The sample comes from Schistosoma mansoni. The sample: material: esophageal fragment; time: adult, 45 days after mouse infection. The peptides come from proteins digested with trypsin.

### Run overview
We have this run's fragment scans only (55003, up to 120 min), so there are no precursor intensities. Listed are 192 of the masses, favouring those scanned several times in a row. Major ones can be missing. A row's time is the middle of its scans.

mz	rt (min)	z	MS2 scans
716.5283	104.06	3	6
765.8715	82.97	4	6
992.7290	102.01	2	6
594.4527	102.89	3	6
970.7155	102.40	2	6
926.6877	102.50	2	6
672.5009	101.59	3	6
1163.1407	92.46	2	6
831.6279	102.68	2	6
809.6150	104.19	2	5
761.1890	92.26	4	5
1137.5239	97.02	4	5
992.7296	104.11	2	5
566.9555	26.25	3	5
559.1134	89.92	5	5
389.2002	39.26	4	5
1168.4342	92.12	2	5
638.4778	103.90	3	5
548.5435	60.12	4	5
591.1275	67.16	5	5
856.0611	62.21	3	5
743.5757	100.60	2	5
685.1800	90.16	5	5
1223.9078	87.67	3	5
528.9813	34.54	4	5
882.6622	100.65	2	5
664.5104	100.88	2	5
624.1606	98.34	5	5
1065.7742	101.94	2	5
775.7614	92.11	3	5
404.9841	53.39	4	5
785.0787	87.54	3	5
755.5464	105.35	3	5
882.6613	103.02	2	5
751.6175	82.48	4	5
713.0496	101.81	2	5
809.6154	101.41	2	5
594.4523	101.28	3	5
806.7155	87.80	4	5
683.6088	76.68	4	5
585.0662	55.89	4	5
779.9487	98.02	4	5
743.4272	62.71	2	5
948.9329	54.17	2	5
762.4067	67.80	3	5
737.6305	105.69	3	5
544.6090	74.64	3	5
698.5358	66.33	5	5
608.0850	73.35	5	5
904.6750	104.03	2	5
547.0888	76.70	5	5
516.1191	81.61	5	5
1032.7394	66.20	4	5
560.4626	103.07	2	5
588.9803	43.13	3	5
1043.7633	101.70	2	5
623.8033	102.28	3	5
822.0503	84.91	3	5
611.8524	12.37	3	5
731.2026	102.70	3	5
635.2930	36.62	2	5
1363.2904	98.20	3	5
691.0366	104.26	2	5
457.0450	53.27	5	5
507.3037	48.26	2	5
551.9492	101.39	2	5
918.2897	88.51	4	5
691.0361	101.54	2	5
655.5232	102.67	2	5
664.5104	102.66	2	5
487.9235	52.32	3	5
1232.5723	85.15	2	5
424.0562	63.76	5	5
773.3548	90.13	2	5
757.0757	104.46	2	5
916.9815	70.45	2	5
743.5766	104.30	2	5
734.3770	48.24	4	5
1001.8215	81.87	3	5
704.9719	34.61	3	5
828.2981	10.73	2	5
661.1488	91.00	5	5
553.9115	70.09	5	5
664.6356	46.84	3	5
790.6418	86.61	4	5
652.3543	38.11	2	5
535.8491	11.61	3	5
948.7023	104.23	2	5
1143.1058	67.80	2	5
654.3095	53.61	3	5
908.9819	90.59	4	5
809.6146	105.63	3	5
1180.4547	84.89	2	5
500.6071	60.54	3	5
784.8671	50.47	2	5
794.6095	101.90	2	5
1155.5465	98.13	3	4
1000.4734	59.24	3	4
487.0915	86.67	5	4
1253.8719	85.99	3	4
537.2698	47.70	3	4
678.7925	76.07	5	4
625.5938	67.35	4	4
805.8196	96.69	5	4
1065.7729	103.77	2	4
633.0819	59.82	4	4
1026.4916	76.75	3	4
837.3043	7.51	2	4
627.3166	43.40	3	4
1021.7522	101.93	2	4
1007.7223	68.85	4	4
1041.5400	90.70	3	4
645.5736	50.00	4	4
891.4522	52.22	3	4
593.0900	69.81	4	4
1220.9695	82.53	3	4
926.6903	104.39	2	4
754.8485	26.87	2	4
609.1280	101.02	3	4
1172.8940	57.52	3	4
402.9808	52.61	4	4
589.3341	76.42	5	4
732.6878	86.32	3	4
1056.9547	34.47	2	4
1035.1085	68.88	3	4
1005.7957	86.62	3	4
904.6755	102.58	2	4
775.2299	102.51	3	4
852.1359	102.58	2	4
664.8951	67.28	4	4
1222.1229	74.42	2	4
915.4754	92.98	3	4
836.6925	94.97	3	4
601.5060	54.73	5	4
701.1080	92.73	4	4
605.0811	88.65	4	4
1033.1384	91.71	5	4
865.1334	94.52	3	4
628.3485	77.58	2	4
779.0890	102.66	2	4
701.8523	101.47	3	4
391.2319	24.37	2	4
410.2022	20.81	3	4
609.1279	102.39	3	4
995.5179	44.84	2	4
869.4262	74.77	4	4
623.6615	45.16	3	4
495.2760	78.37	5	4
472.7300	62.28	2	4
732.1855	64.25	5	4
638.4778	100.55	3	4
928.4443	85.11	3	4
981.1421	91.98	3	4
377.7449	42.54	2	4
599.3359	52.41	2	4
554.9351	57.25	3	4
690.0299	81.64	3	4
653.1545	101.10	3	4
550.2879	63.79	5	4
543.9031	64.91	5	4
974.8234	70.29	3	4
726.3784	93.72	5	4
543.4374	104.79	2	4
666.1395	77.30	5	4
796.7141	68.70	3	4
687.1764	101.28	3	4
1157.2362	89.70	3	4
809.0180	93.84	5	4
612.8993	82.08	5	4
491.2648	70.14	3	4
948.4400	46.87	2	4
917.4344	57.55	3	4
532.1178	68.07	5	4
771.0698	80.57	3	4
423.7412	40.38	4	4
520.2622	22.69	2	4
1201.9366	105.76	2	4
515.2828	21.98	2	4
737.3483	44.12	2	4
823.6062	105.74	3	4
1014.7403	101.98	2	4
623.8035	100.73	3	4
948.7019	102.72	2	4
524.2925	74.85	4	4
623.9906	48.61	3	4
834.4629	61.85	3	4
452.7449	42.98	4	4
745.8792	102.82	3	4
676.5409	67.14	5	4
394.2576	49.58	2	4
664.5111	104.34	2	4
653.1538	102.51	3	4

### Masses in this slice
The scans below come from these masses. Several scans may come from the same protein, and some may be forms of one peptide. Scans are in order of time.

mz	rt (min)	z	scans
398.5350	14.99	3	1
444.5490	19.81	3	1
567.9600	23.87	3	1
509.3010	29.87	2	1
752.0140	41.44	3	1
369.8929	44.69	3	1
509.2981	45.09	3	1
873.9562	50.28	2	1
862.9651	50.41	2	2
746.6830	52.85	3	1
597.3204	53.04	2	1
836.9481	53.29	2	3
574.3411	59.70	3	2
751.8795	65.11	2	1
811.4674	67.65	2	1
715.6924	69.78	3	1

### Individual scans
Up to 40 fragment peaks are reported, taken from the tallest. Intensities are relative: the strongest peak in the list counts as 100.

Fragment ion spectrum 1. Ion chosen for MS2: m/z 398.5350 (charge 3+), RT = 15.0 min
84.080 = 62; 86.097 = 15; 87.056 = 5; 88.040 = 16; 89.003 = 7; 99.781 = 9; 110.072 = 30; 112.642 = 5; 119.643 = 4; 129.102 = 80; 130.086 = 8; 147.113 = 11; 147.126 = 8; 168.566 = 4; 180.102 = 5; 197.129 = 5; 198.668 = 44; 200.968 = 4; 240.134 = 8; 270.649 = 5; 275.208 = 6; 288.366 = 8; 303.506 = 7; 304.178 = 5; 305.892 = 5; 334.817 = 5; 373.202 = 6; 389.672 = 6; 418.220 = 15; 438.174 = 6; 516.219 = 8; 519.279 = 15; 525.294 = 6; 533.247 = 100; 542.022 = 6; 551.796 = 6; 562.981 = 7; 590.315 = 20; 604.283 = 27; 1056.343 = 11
Marked peaks: Imm-K-NH3 84.080 | Imm-N 87.056 | Imm-D 88.040 | y1-H2O+ 129.102 | y1-NH3+ 130.086 | y1+ 147.113 | y2+ 275.208 | b2+ 304.178 | b3+ 418.220 | b4-NH3+ 516.219 | y4+ 519.279 | b4+ 533.247 | y5+ 590.315 | b5+ 604.283
Interpretation: RFNDAADEKK - 0.99
Protein: ATP synthase subunit alpha (G4VLJ0)

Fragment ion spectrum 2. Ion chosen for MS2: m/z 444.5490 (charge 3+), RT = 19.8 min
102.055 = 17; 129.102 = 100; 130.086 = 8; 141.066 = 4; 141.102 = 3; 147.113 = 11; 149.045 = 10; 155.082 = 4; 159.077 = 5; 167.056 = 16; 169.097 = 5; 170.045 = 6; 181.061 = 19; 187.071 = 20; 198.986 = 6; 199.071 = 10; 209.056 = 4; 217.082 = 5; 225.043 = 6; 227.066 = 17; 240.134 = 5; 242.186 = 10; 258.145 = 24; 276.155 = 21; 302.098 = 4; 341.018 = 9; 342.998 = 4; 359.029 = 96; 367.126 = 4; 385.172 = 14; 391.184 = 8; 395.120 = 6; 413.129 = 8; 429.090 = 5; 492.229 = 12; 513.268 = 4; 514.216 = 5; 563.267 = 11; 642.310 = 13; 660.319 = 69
Marked peaks: a1+ 102.055 | y1-H2O+ 129.102 | y1-NH3+ 130.086 | y1+ 147.113 | a2+ 217.082 | b2-H2O+ 227.066 | y2-H2O+ 258.145 | y2+ 276.155 | b3+ 302.098 | internal PATD 385.172 | y3+ 391.184 | b4-H2O+ 413.129 | y4+ 492.229 | internal PATDE 514.216 | y5+ 563.267 | y6-H2O+ 642.310 | y6+ 660.319
Interpretation: EDGELKPATDEK - 0.99
Protein: ATP synthase subunit alpha (G4VLJ0)

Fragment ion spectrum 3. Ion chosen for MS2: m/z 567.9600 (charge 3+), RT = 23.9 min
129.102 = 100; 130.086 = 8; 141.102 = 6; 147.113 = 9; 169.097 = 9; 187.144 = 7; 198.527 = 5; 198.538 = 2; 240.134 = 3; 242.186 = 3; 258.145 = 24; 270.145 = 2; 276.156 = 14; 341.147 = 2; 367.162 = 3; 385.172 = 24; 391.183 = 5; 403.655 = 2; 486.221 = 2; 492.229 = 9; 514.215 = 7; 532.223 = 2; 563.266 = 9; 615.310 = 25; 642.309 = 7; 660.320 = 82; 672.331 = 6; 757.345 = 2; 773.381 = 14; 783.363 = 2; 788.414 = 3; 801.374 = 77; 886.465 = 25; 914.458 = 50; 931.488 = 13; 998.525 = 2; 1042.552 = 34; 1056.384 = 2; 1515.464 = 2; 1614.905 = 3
Compared with scan 2, this peptide measures about 370.23 Da heavier. The peaks in common include scan 2's y1+, y2+, y3+, y4+, y5+ and y6+. Moved by the same mass: that scan's b3+ to 672.331 (b6+ here).
Marked peaks: y1-H2O+ 129.102 | y1-NH3+ 130.086 | internal PA-CO 141.102 | y1+ 147.113 | internal PA 169.097 | a2+ 187.144 | internal LK 242.186 | y2-H2O+ 258.145 | internal PAT 270.145 | y2+ 276.156 | internal PATD 385.172 | y3+ 391.183 | y4+ 492.229 | internal PATDE 514.215 | y5+ 563.266 | b5+ 615.310 | y6-H2O+ 642.309 | y6+ 660.320 | b6+ 672.331 | a7+ 773.381 | b7-H2O+ 783.363 | y7+ 788.414 | b7+ 801.374 | a8+ 886.465 | b8+ 914.458 | b9+ 1042.552
Interpretation: TIREDGELKPATDEK - 0.99
Protein: ATP synthase subunit alpha (G4VLJ0)

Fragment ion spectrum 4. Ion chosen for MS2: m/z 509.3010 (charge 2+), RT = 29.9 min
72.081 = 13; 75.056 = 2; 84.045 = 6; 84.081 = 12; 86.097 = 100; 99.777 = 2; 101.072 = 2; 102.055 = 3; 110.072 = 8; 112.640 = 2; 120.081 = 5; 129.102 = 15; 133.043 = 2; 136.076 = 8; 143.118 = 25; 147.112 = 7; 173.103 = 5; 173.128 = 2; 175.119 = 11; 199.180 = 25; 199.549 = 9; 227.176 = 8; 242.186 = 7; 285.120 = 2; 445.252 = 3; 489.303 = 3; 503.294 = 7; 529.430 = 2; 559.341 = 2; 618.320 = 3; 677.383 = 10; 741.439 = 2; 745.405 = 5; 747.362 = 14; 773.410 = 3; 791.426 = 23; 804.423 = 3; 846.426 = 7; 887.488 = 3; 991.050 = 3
Marked peaks: Imm-Q-NH3 84.045 | Imm-K-NH3 84.081 | Imm-L/I 86.097 | Imm-Q 101.072 | y1-H2O+ 129.102 | y1+ 147.112 | a2+ 199.180 | b2+ 227.176 | y2-H2O+ 242.186 | y4+ 489.303 | y6+ 677.383 | y7-H2O+ 773.410 | y7+ 791.426 | y8-NH3+ 887.488
Interpretation: LLNSTTQIK - 0.98
Protein: Nucleoporin seh1 (Sec13-like protein) (G4VQM9)

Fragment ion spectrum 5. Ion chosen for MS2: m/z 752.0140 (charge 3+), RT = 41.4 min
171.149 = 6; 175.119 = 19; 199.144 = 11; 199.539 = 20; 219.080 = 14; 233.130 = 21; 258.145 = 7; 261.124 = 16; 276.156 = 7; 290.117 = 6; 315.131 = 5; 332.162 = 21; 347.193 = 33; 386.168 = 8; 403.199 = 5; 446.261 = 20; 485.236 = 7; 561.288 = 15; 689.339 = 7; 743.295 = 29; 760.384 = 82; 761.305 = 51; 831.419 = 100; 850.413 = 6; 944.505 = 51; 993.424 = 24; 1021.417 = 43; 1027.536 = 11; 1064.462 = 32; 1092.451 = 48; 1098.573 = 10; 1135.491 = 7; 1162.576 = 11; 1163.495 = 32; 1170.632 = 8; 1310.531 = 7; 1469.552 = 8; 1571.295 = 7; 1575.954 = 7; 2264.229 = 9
Marked peaks: internal AM(ox) 219.080 | internal PY-CO 233.130 | y2-H2O+ 258.145 | internal PY 261.124 | y2+ 276.156 | internal AAM(ox) 290.117 | internal AQD 315.131 | internal PYA 332.162 | y3+ 347.193 | internal AAQD 386.168 | internal PYAA 403.199 | y4+ 446.261 | y5+ 561.288 | y6+ 689.339 | b7-H2O+ 743.295 | y7+ 760.384 | b7+ 761.305 | y8+ 831.419 | y9+ 944.505 | a9+ 993.424 | b9+ 1021.417 | y10-CH4SO+ 1027.536 | a10+ 1064.462 | b10+ 1092.451 | y11-CH4SO+ 1098.573 | y11+ 1162.576 | b11+ 1163.495 | b12+ 1310.531
Interpretation: ADRDESSPYAAM(ox)LAAQDVAEK - 0.99
Protein: Putative 40s ribosomal protein S14 (G4VHS0)

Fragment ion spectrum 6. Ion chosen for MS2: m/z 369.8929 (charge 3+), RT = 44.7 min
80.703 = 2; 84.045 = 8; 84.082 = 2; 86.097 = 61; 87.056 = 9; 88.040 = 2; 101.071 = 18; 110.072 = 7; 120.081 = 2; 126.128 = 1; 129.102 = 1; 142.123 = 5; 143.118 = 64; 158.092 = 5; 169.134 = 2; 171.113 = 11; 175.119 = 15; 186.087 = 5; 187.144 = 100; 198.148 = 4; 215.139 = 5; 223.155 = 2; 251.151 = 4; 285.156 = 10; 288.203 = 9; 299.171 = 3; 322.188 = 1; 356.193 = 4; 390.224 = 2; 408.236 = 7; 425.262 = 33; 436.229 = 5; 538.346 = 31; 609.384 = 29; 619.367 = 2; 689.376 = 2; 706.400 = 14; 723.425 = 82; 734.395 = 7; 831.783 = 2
Marked peaks: Imm-L/I 86.097 | Imm-N 87.056 | Imm-H 110.072 | internal LG-CO 143.118 | y1-NH3+ 158.092 | internal LG 171.113 | y1+ 175.119 | internal NA 186.087 | a2+ 187.144 | b2+ 215.139 | internal LH-CO 223.155 | internal LH 251.151 | internal GIN 285.156 | y2+ 288.203 | internal INA 299.171 | internal ALH 322.188 | internal GINA 356.193 | y3-NH3+ 408.236 | y3+ 425.262 | internal NALH 436.229 | y4+ 538.346 | y5+ 609.384 | y6-NH3+ 706.400 | y6+ 723.425
Interpretation: TLGINALHIR - 0.99
Protein: Putative 40s ribosomal protein S14 (G4VHS0)

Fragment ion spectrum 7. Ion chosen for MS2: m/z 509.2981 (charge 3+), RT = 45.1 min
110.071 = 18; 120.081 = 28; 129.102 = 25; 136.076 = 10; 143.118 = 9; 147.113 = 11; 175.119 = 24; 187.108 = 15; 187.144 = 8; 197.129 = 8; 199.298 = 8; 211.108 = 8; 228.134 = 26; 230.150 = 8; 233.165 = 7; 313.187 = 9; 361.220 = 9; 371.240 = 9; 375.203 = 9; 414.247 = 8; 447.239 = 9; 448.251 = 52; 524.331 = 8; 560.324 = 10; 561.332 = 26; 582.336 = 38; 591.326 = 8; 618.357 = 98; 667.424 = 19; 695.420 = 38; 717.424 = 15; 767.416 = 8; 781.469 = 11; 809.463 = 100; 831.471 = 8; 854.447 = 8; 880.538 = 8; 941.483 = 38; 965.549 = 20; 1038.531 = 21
Marked peaks: y1+ 175.119 | internal SV 187.108 | internal IN 228.134 | a2+ 230.150 | y3+ 361.220 | b3+ 414.247 | y4+ 448.251 | y5+ 561.332 | b5+ 582.336 | y6+ 618.357 | a6+ 667.424 | b6+ 695.420 | y7+ 717.424 | a7+ 781.469 | b7+ 809.463 | y8+ 831.471 | b9+ 965.549
Interpretation: (cam)-SIRPAINVGLSVSR - 0.70
Protein: ATP synthase subunit alpha (G4VLJ0), if the peptide is right

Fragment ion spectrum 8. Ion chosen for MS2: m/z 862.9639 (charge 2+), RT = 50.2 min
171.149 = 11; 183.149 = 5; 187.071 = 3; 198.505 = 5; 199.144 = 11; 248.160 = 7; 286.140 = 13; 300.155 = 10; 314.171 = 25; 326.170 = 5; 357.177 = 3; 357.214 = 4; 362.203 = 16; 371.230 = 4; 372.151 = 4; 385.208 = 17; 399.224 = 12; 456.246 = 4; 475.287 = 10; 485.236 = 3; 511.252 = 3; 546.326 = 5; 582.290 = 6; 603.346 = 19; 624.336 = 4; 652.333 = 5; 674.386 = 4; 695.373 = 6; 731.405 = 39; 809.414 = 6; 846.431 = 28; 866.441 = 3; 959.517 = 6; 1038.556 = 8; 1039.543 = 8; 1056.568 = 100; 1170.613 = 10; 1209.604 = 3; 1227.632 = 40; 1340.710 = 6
Marked peaks: a2+ 171.149 | internal DA 187.071 | b2+ 199.144 | y2+ 248.160 | internal VDA 286.140 | internal DAL 300.155 | b3+ 314.171 | internal PID 326.170 | internal DALG 357.177 | a4+ 357.214 | y3+ 362.203 | b4+ 385.208 | internal VDAL 399.224 | y4+ 475.287 | internal PIDGAG 511.252 | y5+ 546.326 | y6+ 603.346 | b7-NH3+ 652.333 | y7+ 674.386 | y8+ 731.405 | y9+ 846.431 | y10+ 959.517 | y11-H2O+ 1038.556 | y11-NH3+ 1039.543 | y11+ 1056.568 | y12+ 1170.613 | y13+ 1227.632 | y14+ 1340.710
Interpretation: VVDALGNPIDGAGAINTK - 0.99
Protein: ATP synthase subunit alpha (G4VLJ0)

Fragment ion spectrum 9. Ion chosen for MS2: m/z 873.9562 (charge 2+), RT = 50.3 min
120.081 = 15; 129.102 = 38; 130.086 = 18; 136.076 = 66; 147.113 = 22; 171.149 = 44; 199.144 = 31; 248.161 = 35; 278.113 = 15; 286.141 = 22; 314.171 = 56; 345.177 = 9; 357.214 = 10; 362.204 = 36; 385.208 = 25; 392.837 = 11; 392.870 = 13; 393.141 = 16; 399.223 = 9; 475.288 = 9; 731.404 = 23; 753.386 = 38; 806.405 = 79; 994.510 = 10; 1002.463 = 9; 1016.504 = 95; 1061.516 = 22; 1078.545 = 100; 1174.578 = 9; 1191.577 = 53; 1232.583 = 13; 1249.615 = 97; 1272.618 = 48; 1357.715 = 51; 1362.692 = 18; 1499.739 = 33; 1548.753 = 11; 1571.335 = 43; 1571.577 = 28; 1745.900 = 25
Relative to scan 8, this peptide measures about 21.98 Da heavier. The peaks in common include that scan's b2+, b3+, b4+, y2+, y3+, y4+ and y8+. Moved by the same mass: that scan's y11+ to 1078.545, y13+ to 1249.615, y14+ to 1362.692.
Marked peaks: y1-H2O+ 129.102 | y1-NH3+ 130.086 | y1+ 147.113 | a2+ 171.149 | b2+ 199.144 | y2+ 248.161 | internal VDA 286.141 | b3+ 314.171 | y3-NH3+ 345.177 | a4+ 357.214 | y3+ 362.204 | b4+ 385.208 | internal VDAL 399.223 | y4+ 475.288 | y8+ 731.404 | b10+ 1016.504 | y11-NH3+ 1061.516 | y11+ 1078.545 | y12-H2O+ 1174.578 | y13-NH3+ 1232.583 | y13+ 1249.615 | b14+ 1272.618 | y14+ 1362.692 | b16+ 1499.739 | y16+ 1548.753
Interpretation: VVDALGNPIDGAGAINTK, carrying a sodium ion in place of a proton (+21.982 Da) at an undetermined site - 0.90
Protein: ATP synthase subunit alpha (G4VLJ0)

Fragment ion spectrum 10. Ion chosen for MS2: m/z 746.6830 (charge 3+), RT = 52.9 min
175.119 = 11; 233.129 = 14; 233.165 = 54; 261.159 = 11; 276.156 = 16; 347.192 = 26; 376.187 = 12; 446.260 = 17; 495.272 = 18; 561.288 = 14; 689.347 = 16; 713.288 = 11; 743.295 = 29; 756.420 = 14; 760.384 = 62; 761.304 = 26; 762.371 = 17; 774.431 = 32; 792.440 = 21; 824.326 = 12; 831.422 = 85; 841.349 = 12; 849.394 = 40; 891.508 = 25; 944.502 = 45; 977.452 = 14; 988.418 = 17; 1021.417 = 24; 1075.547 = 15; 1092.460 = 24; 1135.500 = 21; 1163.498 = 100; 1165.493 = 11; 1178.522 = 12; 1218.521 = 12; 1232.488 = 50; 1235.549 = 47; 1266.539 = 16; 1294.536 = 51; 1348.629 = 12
Relative to scan 5, the neutral mass is about 15.99 Da lighter. Recurring here: scan 5's y2+, y3+, y4+, y5+, y6+, y7+, y8+ and y9+. Moved by the same mass: that scan's b12+ to 1294.536.
Marked peaks: y2+ 276.156 | y3+ 347.192 | y4+ 446.260 | y5+ 561.288 | y6+ 689.347 | b7-H2O+ 743.295 | y7+ 760.384 | b7+ 761.304 | y8+ 831.422 | y9+ 944.502 | b9+ 1021.417 | y10+ 1075.547 | b10+ 1092.460 | a11+ 1135.500 | b11+ 1163.498 | a12+ 1266.539 | b12+ 1294.536
Interpretation: ADRDESSPYAAMLAAQDVAEK - 0.99
Protein: Putative 40s ribosomal protein S14 (G4VHS0)
Further peaks fit a co-eluting peptide: FLDEFQNYC(cam)KE, 2+, precursor 746.83. Ions: b2+ 261.159 | b3+ 376.187 | y5+ 713.288 | y6+ 841.349 | y7+ 988.418 | y9+ 1232.488

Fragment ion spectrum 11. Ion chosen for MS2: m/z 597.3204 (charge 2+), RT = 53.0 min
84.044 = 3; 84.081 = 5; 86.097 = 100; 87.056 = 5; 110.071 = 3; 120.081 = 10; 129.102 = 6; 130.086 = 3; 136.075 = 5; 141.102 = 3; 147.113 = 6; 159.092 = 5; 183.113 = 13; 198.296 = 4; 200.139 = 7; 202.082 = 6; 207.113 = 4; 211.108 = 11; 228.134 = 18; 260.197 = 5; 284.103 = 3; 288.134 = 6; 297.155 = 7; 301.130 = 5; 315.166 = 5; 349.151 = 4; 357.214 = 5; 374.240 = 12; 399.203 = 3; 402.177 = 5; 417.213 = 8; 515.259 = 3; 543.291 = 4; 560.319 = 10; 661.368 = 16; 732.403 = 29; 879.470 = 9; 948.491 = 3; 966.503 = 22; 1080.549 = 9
Marked peaks: Imm-K-NH3 84.081 | Imm-L/I 86.097 | Imm-N 87.056 | Imm-F 120.081 | y1-H2O+ 129.102 | y1-NH3+ 130.086 | y1+ 147.113 | Imm-W 159.092 | a2+ 200.139 | internal NS 202.082 | b2-NH3+ 211.108 | b2+ 228.134 | y2+ 260.197 | internal TW 288.134 | b3-H2O+ 297.155 | internal WN 301.130 | b3+ 315.166 | internal NSF 349.151 | y3-NH3+ 357.214 | y3+ 374.240 | internal TWN 402.177 | b5-H2O+ 515.259 | y4-NH3+ 543.291 | y4+ 560.319 | y5+ 661.368 | y6+ 732.403 | y7+ 879.470 | y8-H2O+ 948.491 | y8+ 966.503 | y9+ 1080.549
Interpretation: INSFATWNLK - 0.99
Protein: Prefoldin subunit 4 (A0A5K4F547)

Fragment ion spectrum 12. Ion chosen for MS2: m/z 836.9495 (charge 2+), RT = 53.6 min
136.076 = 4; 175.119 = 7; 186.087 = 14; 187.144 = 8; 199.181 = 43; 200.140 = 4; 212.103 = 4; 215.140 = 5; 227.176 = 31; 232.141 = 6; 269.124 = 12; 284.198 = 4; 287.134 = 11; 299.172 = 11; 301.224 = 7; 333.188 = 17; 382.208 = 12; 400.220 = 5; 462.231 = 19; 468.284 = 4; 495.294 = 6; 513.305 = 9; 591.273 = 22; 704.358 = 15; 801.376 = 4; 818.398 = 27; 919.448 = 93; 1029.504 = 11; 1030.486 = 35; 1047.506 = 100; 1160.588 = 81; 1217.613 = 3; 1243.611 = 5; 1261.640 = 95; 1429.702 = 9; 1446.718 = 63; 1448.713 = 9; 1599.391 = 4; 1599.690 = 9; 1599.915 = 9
Marked peaks: y1+ 175.119 | internal GQ 186.087 | internal TL-CO 187.144 | a2+ 199.181 | internal TL 215.140 | b2+ 227.176 | y2+ 232.141 | internal GQT-H2O 269.124 | b3+ 284.198 | internal GQT 287.134 | internal LGQ 299.172 | y3+ 333.188 | internal LGQT 400.220 | y4+ 462.231 | b5-H2O+ 495.294 | b5+ 513.305 | y5+ 591.273 | y6+ 704.358 | y7-NH3+ 801.376 | y7+ 818.398 | y8+ 919.448 | y9-H2O+ 1029.504 | y9-NH3+ 1030.486 | y9+ 1047.506 | y10+ 1160.588 | y11+ 1261.640 | y13-NH3+ 1429.702 | y13+ 1446.718
Interpretation: ILGQTLQTNLEETGR - 0.99
Protein: ATP synthase subunit alpha (G4VLJ0)

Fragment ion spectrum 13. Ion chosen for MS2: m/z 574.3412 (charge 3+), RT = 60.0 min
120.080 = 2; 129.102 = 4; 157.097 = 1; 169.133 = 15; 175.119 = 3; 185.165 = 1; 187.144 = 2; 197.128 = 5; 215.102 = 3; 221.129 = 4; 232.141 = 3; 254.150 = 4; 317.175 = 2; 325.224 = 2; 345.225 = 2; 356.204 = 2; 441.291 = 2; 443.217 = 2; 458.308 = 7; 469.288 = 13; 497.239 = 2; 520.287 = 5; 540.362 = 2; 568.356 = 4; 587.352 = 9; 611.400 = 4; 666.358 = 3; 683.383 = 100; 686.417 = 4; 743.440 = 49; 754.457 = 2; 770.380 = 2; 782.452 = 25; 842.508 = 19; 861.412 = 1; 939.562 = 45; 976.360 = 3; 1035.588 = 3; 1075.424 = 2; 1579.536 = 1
Marked peaks: internal VG-CO 129.102 | internal VG 157.097 | internal VP-CO 169.133 | y1+ 175.119 | internal VP 197.128 | internal VD 215.102 | y2+ 232.141 | internal PVG 254.150 | y3+ 345.225 | b4+ 356.204 | a5+ 441.291 | y4+ 458.308 | b5+ 469.288 | a6+ 540.362 | b6+ 568.356 | y5+ 587.352 | b7-NH3+ 666.358 | b7+ 683.383 | y6+ 686.417 | y7+ 743.440 | a8+ 754.457 | b8+ 782.452 | y8+ 842.508 | y9+ 939.562 | b11+ 1035.588
Interpretation: RAGAIVDVPVGVELLGR - 0.99
Protein: ATP synthase subunit alpha (G4VLJ0)

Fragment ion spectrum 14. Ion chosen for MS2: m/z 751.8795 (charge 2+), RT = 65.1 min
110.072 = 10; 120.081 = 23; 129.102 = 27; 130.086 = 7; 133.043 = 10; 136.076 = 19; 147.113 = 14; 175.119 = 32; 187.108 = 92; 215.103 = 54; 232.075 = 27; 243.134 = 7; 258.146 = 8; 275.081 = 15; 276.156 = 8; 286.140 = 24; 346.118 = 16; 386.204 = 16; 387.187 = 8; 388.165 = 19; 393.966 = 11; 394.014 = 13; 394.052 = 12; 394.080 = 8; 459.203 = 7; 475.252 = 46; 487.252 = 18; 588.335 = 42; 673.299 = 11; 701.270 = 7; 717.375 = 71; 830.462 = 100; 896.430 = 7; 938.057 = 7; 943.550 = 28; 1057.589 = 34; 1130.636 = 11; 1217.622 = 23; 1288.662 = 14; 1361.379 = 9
Marked peaks: y1-H2O+ 129.102 | y1-NH3+ 130.086 | Imm-C(cam) 133.043 | y1+ 147.113 | a2+ 187.108 | b2+ 215.103 | internal AC(cam) 232.075 | internal LE 243.134 | a3+ 258.146 | internal C(cam)N 275.081 | y2+ 276.156 | b3+ 286.140 | internal AC(cam)N 346.118 | y3-H2O+ 386.204 | y3-NH3+ 387.187 | internal C(cam)NL 388.165 | internal AC(cam)NL 459.203 | y4+ 475.252 | y5+ 588.335 | b6+ 673.299 | y6+ 717.375 | y7+ 830.462 | y8+ 943.550 | y9+ 1057.589 | y10+ 1217.622 | y11+ 1288.662
Interpretation: DVAC(cam)NLLELAQEK - 0.99
Protein: LGG (Q26536)

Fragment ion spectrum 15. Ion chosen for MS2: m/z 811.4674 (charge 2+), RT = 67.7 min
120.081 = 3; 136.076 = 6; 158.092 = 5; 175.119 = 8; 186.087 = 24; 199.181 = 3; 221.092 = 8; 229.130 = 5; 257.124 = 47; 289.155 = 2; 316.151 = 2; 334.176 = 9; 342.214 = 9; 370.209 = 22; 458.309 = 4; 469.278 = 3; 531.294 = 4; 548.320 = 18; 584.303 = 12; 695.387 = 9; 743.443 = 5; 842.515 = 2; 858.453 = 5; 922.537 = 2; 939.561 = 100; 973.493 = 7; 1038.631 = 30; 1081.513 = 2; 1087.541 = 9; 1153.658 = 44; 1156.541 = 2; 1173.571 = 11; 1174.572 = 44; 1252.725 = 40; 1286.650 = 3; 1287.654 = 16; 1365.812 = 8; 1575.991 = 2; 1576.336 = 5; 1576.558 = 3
Relative to scan 13, this peptide measures about 99.08 Da lighter. Recurring here: scan 13's y1+, y4+, y7+, y8+ and y9+. Moved by the same mass: scan 13's b4+ to 257.124 (b3+ here), b5+ to 370.209 (b4+ here), b6+ to 469.278 (b5+ here), b7+ to 584.303 (b6+ here).
Marked peaks: a2+ 158.092 | y1+ 175.119 | b2+ 186.087 | a3+ 229.130 | b3+ 257.124 | a4+ 342.214 | b4+ 370.209 | y4+ 458.309 | b5+ 469.278 | b6+ 584.303 | y7+ 743.443 | y8+ 842.515 | y9-NH3+ 922.537 | y9+ 939.561 | y10+ 1038.631 | y11+ 1153.658 | y12+ 1252.725 | y13+ 1365.812
Interpretation: (cam)-AGAIVDVPVGVELLGR - 0.70
Protein: ATP synthase subunit alpha (G4VLJ0), if the peptide is right

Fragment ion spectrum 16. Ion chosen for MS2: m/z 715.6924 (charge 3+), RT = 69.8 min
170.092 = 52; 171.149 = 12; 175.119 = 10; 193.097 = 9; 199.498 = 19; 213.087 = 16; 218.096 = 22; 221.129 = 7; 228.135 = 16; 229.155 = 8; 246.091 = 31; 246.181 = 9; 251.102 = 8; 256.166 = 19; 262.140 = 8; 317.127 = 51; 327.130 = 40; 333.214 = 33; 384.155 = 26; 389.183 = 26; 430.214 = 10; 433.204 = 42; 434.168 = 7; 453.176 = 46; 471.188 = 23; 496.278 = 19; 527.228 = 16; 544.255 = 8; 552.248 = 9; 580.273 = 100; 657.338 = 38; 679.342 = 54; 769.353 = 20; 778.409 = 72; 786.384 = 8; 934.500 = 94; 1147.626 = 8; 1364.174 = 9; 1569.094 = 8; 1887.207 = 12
Marked peaks: internal PD 213.087 | a2+ 218.096 | internal LN 228.135 | b2+ 246.091 | internal VGV 256.166 | y2+ 262.140 | b3+ 317.127 | internal PDN 327.130 | b4+ 430.214 | y4+ 433.204 | internal FGND 434.168 | b5-NH3+ 527.228 | b5+ 544.255 | y5+ 580.273 | b6+ 657.338 | y6+ 679.342 | b7-NH3+ 769.353 | y7+ 778.409 | b7+ 786.384 | y9+ 934.500
Interpretation: (cam)-GMALNLEPDNVGVVVFGNDK - 0.65
Protein: ATP synthase subunit alpha (G4VLJ0), if the peptide is right

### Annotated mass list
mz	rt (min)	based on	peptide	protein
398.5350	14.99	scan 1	RFNDAADEKK	ATP synthase subunit alpha (G4VLJ0)
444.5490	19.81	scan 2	EDGELKPATDEK	ATP synthase subunit alpha (G4VLJ0)
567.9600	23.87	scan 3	TIREDGELKPATDEK	ATP synthase subunit alpha (G4VLJ0)
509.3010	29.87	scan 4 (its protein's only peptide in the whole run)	LLNSTTQIK	Nucleoporin seh1 (Sec13-like protein) (G4VQM9) (rests on one peptide)
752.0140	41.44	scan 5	ADRDESSPYAAM(ox)LAAQDVAEK	Putative 40s ribosomal protein S14 (G4VHS0)
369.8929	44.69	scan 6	TLGINALHIR	Putative 40s ribosomal protein S14 (G4VHS0)
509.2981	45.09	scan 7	(cam)-SIRPAINVGLSVSR (uncertain)	ATP synthase subunit alpha (G4VLJ0), if the peptide is right
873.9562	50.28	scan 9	VVDALGNPIDGAGAINTK plus a sodium ion in place of a proton (+21.982 Da), site not determined	ATP synthase subunit alpha (G4VLJ0)
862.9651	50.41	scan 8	VVDALGNPIDGAGAINTK	ATP synthase subunit alpha (G4VLJ0)
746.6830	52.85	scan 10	ADRDESSPYAAMLAAQDVAEK	Putative 40s ribosomal protein S14 (G4VHS0)
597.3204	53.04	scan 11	INSFATWNLK	Prefoldin subunit 4 (A0A5K4F547)
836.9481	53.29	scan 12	ILGQTLQTNLEETGR	ATP synthase subunit alpha (G4VLJ0)
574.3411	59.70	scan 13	RAGAIVDVPVGVELLGR	ATP synthase subunit alpha (G4VLJ0)
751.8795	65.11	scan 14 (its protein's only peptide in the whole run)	DVAC(cam)NLLELAQEK	LGG (Q26536) (rests on one peptide)
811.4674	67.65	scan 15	(cam)-AGAIVDVPVGVELLGR (uncertain)	ATP synthase subunit alpha (G4VLJ0), if the peptide is right
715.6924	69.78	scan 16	(cam)-GMALNLEPDNVGVVVFGNDK (uncertain)	ATP synthase subunit alpha (G4VLJ0), if the peptide is right

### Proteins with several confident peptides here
- Scans 1, 2, 3, 8, 9, 12 and 13: 6 peptides of ATP synthase subunit alpha (G4VLJ0). These scans cover residues 51-65, 125-159, 223-232 and 517-531 of its 547 residues. Scans 7, 15 and 16 may belong here too.
- Scans 5, 6 and 10: 2 peptides of Putative 40s ribosomal protein S14 (G4VHS0). These scans cover residues 65-85 and 88-97 of its 152 residues.